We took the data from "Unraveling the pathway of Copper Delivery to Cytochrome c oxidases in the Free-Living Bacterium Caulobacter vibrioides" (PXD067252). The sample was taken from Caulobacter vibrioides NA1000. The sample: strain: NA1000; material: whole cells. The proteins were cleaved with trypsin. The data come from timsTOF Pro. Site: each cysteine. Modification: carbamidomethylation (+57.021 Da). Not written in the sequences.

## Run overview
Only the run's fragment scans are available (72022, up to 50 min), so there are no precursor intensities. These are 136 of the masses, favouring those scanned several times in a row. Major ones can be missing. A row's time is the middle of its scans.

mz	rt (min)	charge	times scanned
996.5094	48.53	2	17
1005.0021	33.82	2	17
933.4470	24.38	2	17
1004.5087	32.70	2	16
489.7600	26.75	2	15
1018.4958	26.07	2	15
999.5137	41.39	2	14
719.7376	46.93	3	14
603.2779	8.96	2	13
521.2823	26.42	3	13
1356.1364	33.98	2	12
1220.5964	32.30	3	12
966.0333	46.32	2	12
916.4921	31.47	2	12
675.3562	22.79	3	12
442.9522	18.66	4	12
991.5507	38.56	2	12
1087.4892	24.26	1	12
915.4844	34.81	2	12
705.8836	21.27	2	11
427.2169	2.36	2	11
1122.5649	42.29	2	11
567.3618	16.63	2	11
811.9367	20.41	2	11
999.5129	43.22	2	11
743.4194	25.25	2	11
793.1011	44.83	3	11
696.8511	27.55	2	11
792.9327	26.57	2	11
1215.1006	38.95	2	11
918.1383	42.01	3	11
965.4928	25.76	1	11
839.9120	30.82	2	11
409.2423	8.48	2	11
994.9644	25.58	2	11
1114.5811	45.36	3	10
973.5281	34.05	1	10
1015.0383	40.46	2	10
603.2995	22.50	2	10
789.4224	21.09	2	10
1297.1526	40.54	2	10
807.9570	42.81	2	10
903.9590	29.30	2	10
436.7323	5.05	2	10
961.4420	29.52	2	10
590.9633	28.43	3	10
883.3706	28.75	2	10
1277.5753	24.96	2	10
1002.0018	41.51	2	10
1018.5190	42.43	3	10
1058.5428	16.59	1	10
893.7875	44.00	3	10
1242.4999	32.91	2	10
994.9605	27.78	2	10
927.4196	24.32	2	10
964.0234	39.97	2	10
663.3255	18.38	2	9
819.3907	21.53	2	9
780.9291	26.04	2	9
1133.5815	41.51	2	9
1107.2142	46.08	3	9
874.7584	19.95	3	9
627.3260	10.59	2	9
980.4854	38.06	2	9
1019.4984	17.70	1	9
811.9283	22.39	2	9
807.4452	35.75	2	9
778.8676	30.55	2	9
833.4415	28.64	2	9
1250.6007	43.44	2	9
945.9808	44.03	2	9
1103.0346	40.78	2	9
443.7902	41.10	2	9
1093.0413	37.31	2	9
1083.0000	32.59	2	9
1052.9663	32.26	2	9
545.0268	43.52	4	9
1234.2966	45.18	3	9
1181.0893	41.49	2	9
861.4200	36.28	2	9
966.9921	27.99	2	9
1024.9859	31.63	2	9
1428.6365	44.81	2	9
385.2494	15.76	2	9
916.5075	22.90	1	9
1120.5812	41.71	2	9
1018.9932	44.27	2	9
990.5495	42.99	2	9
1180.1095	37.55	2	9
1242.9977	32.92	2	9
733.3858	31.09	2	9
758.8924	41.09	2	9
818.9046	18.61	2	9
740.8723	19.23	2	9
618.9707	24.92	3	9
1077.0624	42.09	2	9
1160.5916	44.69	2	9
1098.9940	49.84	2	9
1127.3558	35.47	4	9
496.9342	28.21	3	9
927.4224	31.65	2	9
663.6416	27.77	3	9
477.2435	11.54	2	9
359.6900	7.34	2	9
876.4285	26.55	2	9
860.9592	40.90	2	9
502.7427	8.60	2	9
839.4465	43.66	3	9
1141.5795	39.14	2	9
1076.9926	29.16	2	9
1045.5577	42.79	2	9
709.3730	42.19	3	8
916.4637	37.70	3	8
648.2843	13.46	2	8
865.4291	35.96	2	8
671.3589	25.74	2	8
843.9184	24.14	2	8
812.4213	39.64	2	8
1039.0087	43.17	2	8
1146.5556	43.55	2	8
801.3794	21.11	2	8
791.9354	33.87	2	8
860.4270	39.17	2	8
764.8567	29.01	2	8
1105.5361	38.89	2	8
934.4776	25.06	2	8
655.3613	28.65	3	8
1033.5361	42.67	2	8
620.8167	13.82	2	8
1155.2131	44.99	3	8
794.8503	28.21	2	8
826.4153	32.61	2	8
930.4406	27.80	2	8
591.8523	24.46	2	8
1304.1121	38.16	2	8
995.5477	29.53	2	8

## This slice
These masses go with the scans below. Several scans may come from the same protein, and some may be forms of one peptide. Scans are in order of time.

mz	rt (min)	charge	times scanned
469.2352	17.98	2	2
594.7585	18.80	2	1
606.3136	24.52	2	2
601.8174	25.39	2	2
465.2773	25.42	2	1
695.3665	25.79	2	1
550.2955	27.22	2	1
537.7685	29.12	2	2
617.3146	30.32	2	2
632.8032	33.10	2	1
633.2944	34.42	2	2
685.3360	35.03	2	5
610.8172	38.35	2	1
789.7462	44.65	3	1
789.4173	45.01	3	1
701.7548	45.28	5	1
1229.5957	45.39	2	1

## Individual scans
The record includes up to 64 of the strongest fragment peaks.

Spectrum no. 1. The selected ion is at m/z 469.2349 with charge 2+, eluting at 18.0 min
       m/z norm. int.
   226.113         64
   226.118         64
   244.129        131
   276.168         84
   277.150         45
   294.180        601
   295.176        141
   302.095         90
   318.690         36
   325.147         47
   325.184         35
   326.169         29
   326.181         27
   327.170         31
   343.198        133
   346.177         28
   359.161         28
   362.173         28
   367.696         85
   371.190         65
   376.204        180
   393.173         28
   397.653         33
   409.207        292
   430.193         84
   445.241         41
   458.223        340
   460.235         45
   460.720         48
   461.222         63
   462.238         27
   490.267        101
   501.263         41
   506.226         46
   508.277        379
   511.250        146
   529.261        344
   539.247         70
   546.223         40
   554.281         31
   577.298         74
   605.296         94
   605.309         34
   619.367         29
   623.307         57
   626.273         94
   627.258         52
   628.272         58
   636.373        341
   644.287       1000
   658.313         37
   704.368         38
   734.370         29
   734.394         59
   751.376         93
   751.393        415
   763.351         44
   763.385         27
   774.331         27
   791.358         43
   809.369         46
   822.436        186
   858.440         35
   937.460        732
Labelled peaks:
294.180 → y2
409.207 → y3
508.277 → y4
636.373 → y5
318.690 → y5^2
751.393 → y6
376.204 → y6^2
822.436 → y7
302.095 → b3
430.193 → b4
529.261 → b5
644.287 → b6
791.358 → b7
277.150 → y2-17
490.267 → y4-18
734.370 → y6-17
511.250 → b5-18
626.273 → b6-18
627.258 → b6-17
774.331 → b7-17
501.263 → a5
460.235 → precursor-18^2
460.720 → precursor-17^2
937.460 → precursor
244.129 → int(DK)
343.198 → int(DKV)
362.173 → int(VDF)
458.223 → int(DKVD)
Plausible peptides:
1) DADKVDFK - near certain
Protein: Glucans biosynthesis glucosyltransferase H (opgH, B8GX72)

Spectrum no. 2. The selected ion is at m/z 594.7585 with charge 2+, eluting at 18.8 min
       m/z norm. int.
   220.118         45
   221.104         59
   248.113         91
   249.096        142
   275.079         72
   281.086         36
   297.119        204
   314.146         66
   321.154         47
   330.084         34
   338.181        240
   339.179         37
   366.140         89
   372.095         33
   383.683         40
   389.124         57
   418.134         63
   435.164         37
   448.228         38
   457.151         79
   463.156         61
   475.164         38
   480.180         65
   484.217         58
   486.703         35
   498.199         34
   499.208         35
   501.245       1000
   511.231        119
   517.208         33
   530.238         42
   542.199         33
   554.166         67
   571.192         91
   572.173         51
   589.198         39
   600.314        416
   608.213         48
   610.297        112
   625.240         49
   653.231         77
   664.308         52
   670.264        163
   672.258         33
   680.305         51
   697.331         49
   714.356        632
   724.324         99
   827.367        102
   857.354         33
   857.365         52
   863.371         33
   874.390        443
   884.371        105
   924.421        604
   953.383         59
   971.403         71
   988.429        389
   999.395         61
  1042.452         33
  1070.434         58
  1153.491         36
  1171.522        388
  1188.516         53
Labelled peaks:
338.181 → y2
501.245 → y3
600.314 → y4
714.356 → y5
874.390 → y6
988.429 → y7
530.238 → y8^2
475.164 → b4
589.198 → b5
321.154 → y2-17
484.217 → y3-17
697.331 → y5-17
857.365 → y6-17
971.403 → y7-17
297.119 → b3-18
457.151 → b4-18
571.192 → b5-18
572.173 → b5-17
670.264 → b6-18
1188.516 → precursor
275.079 → int(NC)
389.124 → int(NCN)
Plausible peptides:
1) EANCNVYYR - near certain
Protein: Glucans biosynthesis glucosyltransferase H (opgH, B8GX72)
Likely co-fragmented peptide: QHPYSEWSR, 2+, precursor 595.27. Ions: y3 448.228, y5 664.308, y6 827.367, y7 924.421

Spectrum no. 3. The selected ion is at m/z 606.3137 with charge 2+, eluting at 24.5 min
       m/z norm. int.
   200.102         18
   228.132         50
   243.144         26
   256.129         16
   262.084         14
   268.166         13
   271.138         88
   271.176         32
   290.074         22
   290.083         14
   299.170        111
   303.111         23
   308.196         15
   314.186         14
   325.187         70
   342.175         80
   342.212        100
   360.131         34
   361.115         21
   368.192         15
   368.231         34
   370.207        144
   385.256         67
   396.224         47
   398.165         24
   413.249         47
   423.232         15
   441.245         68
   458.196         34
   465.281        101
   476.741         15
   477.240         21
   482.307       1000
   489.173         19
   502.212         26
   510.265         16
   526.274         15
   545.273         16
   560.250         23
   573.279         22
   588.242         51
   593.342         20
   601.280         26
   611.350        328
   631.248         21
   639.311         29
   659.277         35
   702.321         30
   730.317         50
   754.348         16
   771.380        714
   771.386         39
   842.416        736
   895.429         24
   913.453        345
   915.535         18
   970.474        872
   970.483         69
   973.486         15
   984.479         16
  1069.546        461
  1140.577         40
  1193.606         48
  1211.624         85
Labelled peaks:
385.256 → y3
482.307 → y4
611.350 → y5
771.380 → y6
842.416 → y7
913.453 → y8
970.474 → y9
1069.546 → y10
1140.577 → y11
299.170 → b4
370.207 → b5
441.245 → b6
601.280 → b7
730.317 → b8
271.176 → y2-17
368.231 → y3-17
465.281 → y4-17
593.342 → y5-18
754.348 → y6-17
476.741 → y9-18^2
526.274 → y10-18^2
423.232 → b6-18
342.212 → a5
413.249 → a6
573.279 → a7
702.321 → a8
1211.624 → precursor
200.102 → int(GAA)
228.132 → int(AVG)
303.111 → int(AAC)
308.196 → int(PPI)
360.131 → int(GAAC)
361.115 → int(ACE)
Plausible peptides:
1) AAVGAACEPPIR - near certain
Protein: Glucans biosynthesis glucosyltransferase H (opgH, B8GX72)

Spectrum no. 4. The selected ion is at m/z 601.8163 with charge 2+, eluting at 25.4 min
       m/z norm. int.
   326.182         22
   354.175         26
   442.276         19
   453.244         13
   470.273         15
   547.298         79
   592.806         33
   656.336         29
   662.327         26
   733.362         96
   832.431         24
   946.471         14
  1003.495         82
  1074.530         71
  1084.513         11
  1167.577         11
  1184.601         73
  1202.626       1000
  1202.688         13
Labelled peaks:
547.298 → y4
662.327 → y5
733.362 → y6
832.431 → y7
946.471 → y8
1003.495 → y9
1074.530 → y10
470.273 → b5
656.336 → b7
354.175 → b4-17
453.244 → b5-17
442.276 → a5
592.806 → precursor-18^2
1202.626 → precursor
Plausible peptides:
1) KAGNVADWVSR - near certain
Protein: Glucans biosynthesis glucosyltransferase H (opgH, B8GX72)

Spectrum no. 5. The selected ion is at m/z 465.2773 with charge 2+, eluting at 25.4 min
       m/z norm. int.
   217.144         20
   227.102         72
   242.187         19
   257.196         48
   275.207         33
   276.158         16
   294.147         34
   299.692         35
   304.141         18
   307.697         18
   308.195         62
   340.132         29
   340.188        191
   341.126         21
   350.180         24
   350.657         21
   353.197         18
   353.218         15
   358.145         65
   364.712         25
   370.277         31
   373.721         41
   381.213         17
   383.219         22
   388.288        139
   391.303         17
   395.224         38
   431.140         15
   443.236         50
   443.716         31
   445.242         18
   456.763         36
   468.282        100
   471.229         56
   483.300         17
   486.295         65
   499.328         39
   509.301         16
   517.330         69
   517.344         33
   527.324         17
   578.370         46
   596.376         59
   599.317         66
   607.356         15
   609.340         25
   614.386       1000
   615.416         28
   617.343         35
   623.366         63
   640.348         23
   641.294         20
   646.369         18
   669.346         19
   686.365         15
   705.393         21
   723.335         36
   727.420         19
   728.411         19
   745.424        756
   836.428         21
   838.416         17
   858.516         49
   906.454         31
Labelled peaks:
275.207 → y2
388.288 → y3
517.330 → y4
614.386 → y5
307.697 → y5^2
745.424 → y6
858.516 → y7
257.196 → y2-18
370.277 → y3-18
499.328 → y4-18
596.376 → y5-18
727.420 → y6-18
728.411 → y6-17
383.219 → b7-18^2
456.763 → precursor-17^2
227.102 → int(PE)
242.187 → int(LK)
340.132 → int(MPE-18)
340.188 → int(PEL)
358.145 → int(MPE)
468.282 → int(PELK)
471.229 → int(LMPE)
Plausible peptides:
1) ALMPELKK - near certain
Protein: Glucans biosynthesis glucosyltransferase H (opgH, B8GX72)

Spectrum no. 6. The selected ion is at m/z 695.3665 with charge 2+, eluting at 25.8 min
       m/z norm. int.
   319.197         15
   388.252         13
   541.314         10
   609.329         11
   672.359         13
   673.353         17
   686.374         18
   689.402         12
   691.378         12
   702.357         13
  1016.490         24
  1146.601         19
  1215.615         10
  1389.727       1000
Labelled peaks:
1146.601 → y9
609.329 → y10^2
1215.615 → b11
541.314 → y4-17
672.359 → y5-17
1016.490 → y8-17
686.374 → precursor-18^2
1389.727 → precursor
Plausible peptides:
1) ATALTQDMNLRR - very likely
Protein: Glucans biosynthesis glucosyltransferase H (opgH, B8GX72)

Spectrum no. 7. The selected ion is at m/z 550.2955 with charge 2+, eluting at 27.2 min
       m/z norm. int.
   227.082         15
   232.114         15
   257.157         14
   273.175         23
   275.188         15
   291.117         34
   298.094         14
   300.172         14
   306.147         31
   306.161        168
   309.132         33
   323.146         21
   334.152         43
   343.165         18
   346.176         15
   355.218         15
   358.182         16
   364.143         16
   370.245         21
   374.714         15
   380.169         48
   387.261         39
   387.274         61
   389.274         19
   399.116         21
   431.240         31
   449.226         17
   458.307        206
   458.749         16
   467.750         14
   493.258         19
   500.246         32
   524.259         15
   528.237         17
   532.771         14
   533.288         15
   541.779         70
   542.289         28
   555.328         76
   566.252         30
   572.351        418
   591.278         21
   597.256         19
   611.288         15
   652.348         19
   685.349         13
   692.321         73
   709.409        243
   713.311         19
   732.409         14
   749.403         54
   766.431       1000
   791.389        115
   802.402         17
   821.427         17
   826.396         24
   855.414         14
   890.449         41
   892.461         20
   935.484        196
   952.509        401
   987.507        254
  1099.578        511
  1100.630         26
Labelled peaks:
387.274 → y3
458.307 → y4
572.351 → y5
709.409 → y6
766.431 → y7
952.509 → y8
334.152 → b2
528.237 → b4
713.311 → b6
826.396 → b7
257.157 → y2-17
370.245 → y3-17
555.328 → y5-17
749.403 → y7-17
935.484 → y8-17
306.161 → a2
541.779 → precursor-17^2
1099.578 → precursor
309.132 → int(GHN)
323.146 → int(HNA)
380.169 → int(GHNA)
Plausible peptides:
1) FWGHNAIVR - near certain
Protein: Glucans biosynthesis glucosyltransferase H (opgH, B8GX72)

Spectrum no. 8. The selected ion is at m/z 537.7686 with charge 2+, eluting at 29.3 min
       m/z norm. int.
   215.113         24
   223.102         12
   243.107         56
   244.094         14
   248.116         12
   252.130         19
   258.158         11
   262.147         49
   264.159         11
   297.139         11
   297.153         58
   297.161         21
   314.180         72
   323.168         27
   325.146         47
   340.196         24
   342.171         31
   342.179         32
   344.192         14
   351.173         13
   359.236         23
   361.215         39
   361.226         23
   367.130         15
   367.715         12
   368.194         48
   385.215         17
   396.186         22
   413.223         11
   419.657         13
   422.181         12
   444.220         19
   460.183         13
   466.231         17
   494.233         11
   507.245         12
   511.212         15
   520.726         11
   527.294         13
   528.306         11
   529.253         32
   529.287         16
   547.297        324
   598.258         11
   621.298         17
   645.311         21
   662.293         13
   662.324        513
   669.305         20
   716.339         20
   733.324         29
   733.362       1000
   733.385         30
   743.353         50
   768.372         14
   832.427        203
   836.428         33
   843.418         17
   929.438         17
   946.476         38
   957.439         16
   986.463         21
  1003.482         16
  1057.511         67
Compared with scan 4, the neutral mass is about 128.10 Da lighter. The peaks in common include scan 4's y4, y5, y6, y7, y8 and y9. Moved by the same mass: that scan's b5 to 342.179 (b4 here).
Labelled peaks:
262.147 → y2
361.215 → y3
547.297 → y4
662.324 → y5
733.362 → y6
832.427 → y7
946.476 → y8
1003.482 → y9
243.107 → b3
342.179 → b4
413.223 → b5
344.192 → y3-17
529.287 → y4-18
645.311 → y5-17
716.339 → y6-17
929.438 → y8-17
986.463 → y9-17
325.146 → b4-17
396.186 → b5-17
511.212 → b6-17
215.113 → a3
314.180 → a4
385.215 → a5
529.253 → precursor-17^2
Plausible peptides:
1) AGNVADWVSR - near certain
Protein: Glucans biosynthesis glucosyltransferase H (opgH, B8GX72)

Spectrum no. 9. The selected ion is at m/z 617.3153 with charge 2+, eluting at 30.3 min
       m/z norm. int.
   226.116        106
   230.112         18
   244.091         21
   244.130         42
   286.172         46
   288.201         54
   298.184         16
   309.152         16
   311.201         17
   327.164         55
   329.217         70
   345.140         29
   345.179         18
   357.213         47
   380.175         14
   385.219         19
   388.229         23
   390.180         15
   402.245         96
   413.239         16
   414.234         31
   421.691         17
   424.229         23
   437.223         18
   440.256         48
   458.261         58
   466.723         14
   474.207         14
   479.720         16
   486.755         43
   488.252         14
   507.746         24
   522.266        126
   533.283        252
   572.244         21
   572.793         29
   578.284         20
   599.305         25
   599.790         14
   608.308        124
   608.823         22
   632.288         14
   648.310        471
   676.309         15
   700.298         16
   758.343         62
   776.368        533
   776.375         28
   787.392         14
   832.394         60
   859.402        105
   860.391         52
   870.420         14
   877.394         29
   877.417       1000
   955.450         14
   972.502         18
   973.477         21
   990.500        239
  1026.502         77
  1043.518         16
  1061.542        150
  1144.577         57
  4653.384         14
Labelled peaks:
288.201 → y2
402.245 → y3
533.283 → y4
648.310 → y5
776.375 → y6
877.417 → y7
990.500 → y8
1061.542 → y9
244.130 → b3
357.213 → b4
458.261 → b5
832.394 → b8
385.219 → y3-17
380.175 → y6-17^2
859.402 → y7-18
860.391 → y7-17
972.502 → y8-18
973.477 → y8-17
486.755 → y8-18^2
1043.518 → y9-18
522.266 → y9-18^2
1144.577 → y10-18
572.793 → y10-18^2
226.116 → b3-18
440.256 → b5-18
329.217 → a4
608.308 → precursor-18^2
230.112 → int(TQ)
244.091 → int(QD)
345.140 → int(TQD)
414.234 → int(ALTQ)
Plausible peptides:
1) ATALTQDMNLR - near certain
Protein: Glucans biosynthesis glucosyltransferase H (opgH, B8GX72)

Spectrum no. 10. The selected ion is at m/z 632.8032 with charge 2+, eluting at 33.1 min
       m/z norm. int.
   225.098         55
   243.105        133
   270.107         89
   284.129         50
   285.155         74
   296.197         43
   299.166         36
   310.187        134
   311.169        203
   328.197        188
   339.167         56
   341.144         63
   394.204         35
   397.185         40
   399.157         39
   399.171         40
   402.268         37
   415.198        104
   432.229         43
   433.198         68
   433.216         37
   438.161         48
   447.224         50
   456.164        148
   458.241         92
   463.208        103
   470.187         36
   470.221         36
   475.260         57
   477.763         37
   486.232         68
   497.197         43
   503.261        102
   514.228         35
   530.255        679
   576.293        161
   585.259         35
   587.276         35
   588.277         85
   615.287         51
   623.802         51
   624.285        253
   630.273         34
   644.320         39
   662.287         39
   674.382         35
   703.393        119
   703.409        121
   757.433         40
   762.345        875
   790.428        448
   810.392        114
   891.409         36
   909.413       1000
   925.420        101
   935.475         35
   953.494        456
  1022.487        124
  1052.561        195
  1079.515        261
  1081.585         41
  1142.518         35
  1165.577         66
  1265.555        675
Labelled peaks:
433.198 → y3
530.255 → y4
762.345 → y6
909.413 → y7
1022.487 → y8
1079.515 → y9
243.105 → b3
503.261 → b5
415.198 → y3-18
891.409 → y7-18
588.277 → y10-18^2
225.098 → b3-18
339.167 → b4-17
486.232 → b5-17
623.802 → precursor-18^2
624.285 → precursor-17^2
285.155 → int(NGL)
Plausible peptides:
1) ANGLFMTPEER - near certain
Protein: Glucans biosynthesis glucosyltransferase H (opgH, B8GX72)

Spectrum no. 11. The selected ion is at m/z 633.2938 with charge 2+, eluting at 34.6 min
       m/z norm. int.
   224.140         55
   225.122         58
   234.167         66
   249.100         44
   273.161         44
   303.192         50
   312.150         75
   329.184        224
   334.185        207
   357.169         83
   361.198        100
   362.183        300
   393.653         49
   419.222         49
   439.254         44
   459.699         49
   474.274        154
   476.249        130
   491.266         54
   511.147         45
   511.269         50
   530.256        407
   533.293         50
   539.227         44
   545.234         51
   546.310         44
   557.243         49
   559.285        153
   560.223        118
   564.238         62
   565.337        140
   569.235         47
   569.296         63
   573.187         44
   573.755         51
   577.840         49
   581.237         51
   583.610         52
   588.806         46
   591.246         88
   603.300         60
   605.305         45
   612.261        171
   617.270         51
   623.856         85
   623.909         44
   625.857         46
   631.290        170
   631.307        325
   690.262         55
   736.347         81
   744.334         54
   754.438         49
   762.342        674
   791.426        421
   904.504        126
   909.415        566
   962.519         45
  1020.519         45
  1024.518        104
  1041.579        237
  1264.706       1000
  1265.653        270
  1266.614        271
Against scan 10, this peptide measures about 0.98 Da heavier. Shared peaks include scan 10's y4, y6 and y7.
Labelled peaks:
530.256 → y4
631.307 → y5
762.342 → y6
909.415 → y7
736.347 → b7
744.334 → y6-18
617.270 → b6-18
Plausible peptides:
1) AN[+0.9840]GLFMTPEER - likely
Protein: Glucans biosynthesis glucosyltransferase H (opgH, B8GX72), if the peptide is right

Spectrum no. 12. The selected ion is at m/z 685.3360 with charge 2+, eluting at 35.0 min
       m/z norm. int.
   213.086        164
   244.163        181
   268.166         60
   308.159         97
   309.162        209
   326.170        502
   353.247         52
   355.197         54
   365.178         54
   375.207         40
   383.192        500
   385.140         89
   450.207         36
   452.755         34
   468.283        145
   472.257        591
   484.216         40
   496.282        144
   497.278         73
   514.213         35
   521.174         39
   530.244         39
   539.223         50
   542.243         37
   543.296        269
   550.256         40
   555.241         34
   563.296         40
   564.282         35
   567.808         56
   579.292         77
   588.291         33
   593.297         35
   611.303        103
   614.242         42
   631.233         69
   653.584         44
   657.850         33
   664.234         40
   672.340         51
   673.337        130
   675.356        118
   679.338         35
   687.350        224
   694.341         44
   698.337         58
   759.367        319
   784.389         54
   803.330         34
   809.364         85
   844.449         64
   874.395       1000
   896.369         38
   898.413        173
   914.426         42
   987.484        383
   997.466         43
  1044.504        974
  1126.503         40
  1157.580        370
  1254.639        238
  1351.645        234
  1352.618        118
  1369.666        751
Labelled peaks:
244.163 → y2
375.207 → y3
472.257 → y4
543.296 → y5
672.340 → y6
759.367 → y7
874.395 → y8
987.484 → y9
1044.504 → y10
1157.580 → y11
579.292 → y11^2
1254.639 → y12
213.086 → b2
326.170 → b3
383.192 → b4
496.282 → b5
611.303 → b6
698.337 → b7
898.413 → b9
1126.503 → b11
308.159 → b3-18
365.178 → b4-18
593.297 → b6-18
809.364 → b8-18
355.197 → a4
468.283 → a5
1369.666 → precursor
268.166 → int(PLG)
Plausible peptides:
1) DPLGIDSEAPMPK - near certain
Protein: Glucans biosynthesis glucosyltransferase H (opgH, B8GX72)

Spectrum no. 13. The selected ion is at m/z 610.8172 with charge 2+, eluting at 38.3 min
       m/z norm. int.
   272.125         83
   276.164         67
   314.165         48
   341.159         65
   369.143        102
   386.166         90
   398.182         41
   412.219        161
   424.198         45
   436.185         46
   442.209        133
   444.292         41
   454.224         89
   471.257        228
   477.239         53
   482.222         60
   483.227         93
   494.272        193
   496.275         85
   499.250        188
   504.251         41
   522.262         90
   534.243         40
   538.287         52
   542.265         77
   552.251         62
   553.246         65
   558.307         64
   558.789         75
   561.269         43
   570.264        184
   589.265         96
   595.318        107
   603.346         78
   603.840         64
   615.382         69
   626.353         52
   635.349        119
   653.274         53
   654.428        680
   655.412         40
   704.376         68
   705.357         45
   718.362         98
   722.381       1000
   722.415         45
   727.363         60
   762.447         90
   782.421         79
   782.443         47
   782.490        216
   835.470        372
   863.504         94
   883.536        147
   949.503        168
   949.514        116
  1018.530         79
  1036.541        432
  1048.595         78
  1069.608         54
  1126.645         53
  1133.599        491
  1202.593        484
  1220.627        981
Labelled peaks:
276.164 → y2
494.272 → y4
722.381 → y6
835.470 → y7
949.514 → y8
1036.541 → y9
1133.599 → y10
272.125 → b3
386.166 → b4
499.250 → b5
727.363 → b7
477.239 → y4-17
704.376 → y6-18
705.357 → y6-17
1018.530 → y9-18
558.789 → y10-17^2
369.143 → b4-17
482.222 → b5-17
595.318 → b6-17
471.257 → a5
1220.627 → precursor
412.219 → int(PSNL)
Plausible peptides:
1) SPSNLLDFATR - near certain
Protein: Glucans biosynthesis glucosyltransferase H (opgH, B8GX72)

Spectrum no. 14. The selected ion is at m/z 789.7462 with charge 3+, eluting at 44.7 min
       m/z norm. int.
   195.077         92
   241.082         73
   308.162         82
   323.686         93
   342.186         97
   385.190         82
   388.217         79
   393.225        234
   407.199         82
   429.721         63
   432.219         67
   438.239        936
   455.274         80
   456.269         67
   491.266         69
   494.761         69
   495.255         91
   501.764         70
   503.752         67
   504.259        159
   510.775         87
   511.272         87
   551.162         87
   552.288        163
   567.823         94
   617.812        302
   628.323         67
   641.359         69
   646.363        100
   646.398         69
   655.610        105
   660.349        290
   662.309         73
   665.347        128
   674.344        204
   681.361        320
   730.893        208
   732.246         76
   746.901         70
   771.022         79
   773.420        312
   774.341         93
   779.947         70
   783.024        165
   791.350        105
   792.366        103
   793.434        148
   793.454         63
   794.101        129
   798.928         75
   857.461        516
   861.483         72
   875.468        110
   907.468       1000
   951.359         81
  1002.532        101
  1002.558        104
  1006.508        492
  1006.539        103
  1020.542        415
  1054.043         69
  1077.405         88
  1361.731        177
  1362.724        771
Labelled peaks:
393.225 → y3
907.468 → y8
1020.542 → y9
510.775 → y9^2
1361.731 → y12
681.361 → y12^2
746.901 → y13^2
646.363 → b7
323.686 → b7^2
875.468 → b9
438.239 → b9^2
1006.508 → b10
503.752 → b10^2
552.288 → b11^2
617.812 → b12^2
674.344 → b13^2
730.893 → b14^2
1002.532 → y9-18
501.764 → y9-18^2
857.461 → b9-18
429.721 → b9-17^2
494.761 → b10-18^2
495.255 → b10-17^2
665.347 → b13-18^2
342.186 → int(PMI)
511.272 → y9^2 iso1
Plausible peptides:
1) HPGAGLIQTMPMIIN[+0.9840]GQTIFAR - likely
2) HPGAGLIQTMPMIINGQ[+0.9840]TIFAR - long shot
The peaks do not settle the modification site.
Protein: Glucans biosynthesis glucosyltransferase H (opgH, B8GX72)

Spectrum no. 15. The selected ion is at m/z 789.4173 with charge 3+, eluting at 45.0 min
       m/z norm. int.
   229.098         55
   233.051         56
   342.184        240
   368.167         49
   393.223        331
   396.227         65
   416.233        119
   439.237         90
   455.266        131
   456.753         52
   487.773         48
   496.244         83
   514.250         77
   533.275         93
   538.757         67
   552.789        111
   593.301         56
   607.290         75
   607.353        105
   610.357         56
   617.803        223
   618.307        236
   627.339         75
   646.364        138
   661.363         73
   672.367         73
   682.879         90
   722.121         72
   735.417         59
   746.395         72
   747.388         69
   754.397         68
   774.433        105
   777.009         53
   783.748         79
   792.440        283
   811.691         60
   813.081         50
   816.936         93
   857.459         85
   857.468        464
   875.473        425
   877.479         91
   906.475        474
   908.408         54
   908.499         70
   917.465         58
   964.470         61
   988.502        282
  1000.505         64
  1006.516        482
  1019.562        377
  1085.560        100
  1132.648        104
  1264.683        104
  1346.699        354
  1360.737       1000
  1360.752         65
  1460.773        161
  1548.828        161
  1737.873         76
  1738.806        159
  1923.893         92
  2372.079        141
Labelled peaks:
393.223 → y3
607.353 → y5
735.417 → y6
792.440 → y7
906.475 → y8
1019.562 → y9
1132.648 → y10
1360.737 → y12
746.395 → y13^2
533.275 → b6
646.364 → b7
774.433 → b8
875.473 → b9
1006.516 → b10
617.803 → b12^2
1460.773 → b14
672.367 → y12-17^2
908.499 → y16-18^2
857.459 → b9-18
988.502 → b10-18
1085.560 → b11-18
783.748 → precursor-17^3
229.098 → int(MP)
342.184 → int(PMI)
396.227 → int(PGAGL)
455.266 → int(PMII)
618.307 → b12^2 iso1
Plausible peptides:
1) HPGAGLIQTMPMIINGQTIFAR - near certain
Protein: Glucans biosynthesis glucosyltransferase H (opgH, B8GX72)

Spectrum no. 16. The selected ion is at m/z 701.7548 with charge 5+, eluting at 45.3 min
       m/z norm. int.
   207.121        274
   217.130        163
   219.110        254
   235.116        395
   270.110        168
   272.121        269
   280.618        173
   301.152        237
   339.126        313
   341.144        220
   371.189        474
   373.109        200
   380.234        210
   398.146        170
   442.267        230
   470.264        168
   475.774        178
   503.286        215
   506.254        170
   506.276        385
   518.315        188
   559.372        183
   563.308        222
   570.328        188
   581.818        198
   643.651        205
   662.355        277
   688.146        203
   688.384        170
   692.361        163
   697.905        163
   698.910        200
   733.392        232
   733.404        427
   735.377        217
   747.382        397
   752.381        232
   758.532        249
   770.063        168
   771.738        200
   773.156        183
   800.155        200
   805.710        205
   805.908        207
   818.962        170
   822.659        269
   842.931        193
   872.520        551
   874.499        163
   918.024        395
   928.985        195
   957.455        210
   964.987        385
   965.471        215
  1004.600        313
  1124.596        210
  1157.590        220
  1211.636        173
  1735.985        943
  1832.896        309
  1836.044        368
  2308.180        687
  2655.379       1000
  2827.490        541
Labelled peaks:
872.520 → y8
1124.596 → y10
1211.636 → y11
842.931 → y16^2
964.987 → y18^2
643.651 → y18^3
2308.180 → y22
770.063 → y22^3
2655.379 → y25
219.110 → b2
805.908 → y15-17^2
Plausible peptides:
1) AFAETCGLPHLPGPKPFGGEVMSHDALESALLR - very likely
Protein: Glucans biosynthesis glucosyltransferase H (opgH, B8GX72)
Likely co-fragmented peptide: AAEVVEILAAHGVIAGVPFSR, 3+, precursor 702.73. Ions: b4 371.189, b5 470.264, y4 506.276, y7 733.404, y17 1735.985

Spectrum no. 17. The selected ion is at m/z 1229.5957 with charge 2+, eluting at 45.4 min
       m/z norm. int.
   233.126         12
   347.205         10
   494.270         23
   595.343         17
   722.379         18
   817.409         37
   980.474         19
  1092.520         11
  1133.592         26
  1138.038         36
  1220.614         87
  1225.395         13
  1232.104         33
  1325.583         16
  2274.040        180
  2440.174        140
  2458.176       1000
Compared with scan 13, the neutral mass is about 1237.56 Da heavier. Shared peaks include scan 13's y4, y6 and y10.
Labelled peaks:
347.205 → y3
494.270 → y4
722.379 → y6
1133.592 → y10
1220.614 → y11
2274.040 → y20
817.409 → b8
980.474 → b9
1325.583 → b12
2458.176 → precursor
Plausible peptides:
1) LAPYLDGSYEESPSNLLDFATR - very likely
Protein: Glucans biosynthesis glucosyltransferase H (opgH, B8GX72)

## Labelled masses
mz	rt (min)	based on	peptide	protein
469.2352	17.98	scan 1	DADKVDFK	opgH
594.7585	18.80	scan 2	EANCNVYYR	opgH
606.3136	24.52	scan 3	AAVGAACEPPIR	opgH
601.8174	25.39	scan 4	KAGNVADWVSR	opgH
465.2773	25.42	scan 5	ALMPELKK	opgH
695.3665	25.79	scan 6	ATALTQDMNLRR	opgH
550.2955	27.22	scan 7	FWGHNAIVR	opgH
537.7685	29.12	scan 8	AGNVADWVSR	opgH
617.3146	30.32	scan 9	ATALTQDMNLR	opgH
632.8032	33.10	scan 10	ANGLFMTPEER	opgH
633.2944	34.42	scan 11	AN[+0.9840]GLFMTPEER (uncertain)	opgH, if the peptide is right
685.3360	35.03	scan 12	DPLGIDSEAPMPK	opgH
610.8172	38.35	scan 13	SPSNLLDFATR	opgH
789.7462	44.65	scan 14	HPGAGLIQTMPMIIN[+0.9840]GQTIFAR (site uncertain)	opgH
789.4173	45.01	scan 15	HPGAGLIQTMPMIINGQTIFAR	opgH
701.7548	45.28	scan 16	AFAETCGLPHLPGPKPFGGEVMSHDALESALLR	opgH
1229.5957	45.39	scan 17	LAPYLDGSYEESPSNLLDFATR	opgH

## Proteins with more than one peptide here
- Scans 1, 2, 3, 4, 5, 6, 7, 8, 9, 10, 12, 13, 14, 15, 16 and 17: 15 peptides of Glucans biosynthesis glucosyltransferase H (opgH, B8GX72). These scans cover residues 52-63, 128-140, 206-214, 223-233, 265-286, 313-321, 324-356, 364-385, 438-445, 550-557, 615-625 and 633-644 of its 663 residues. Scan 11 may belong here too.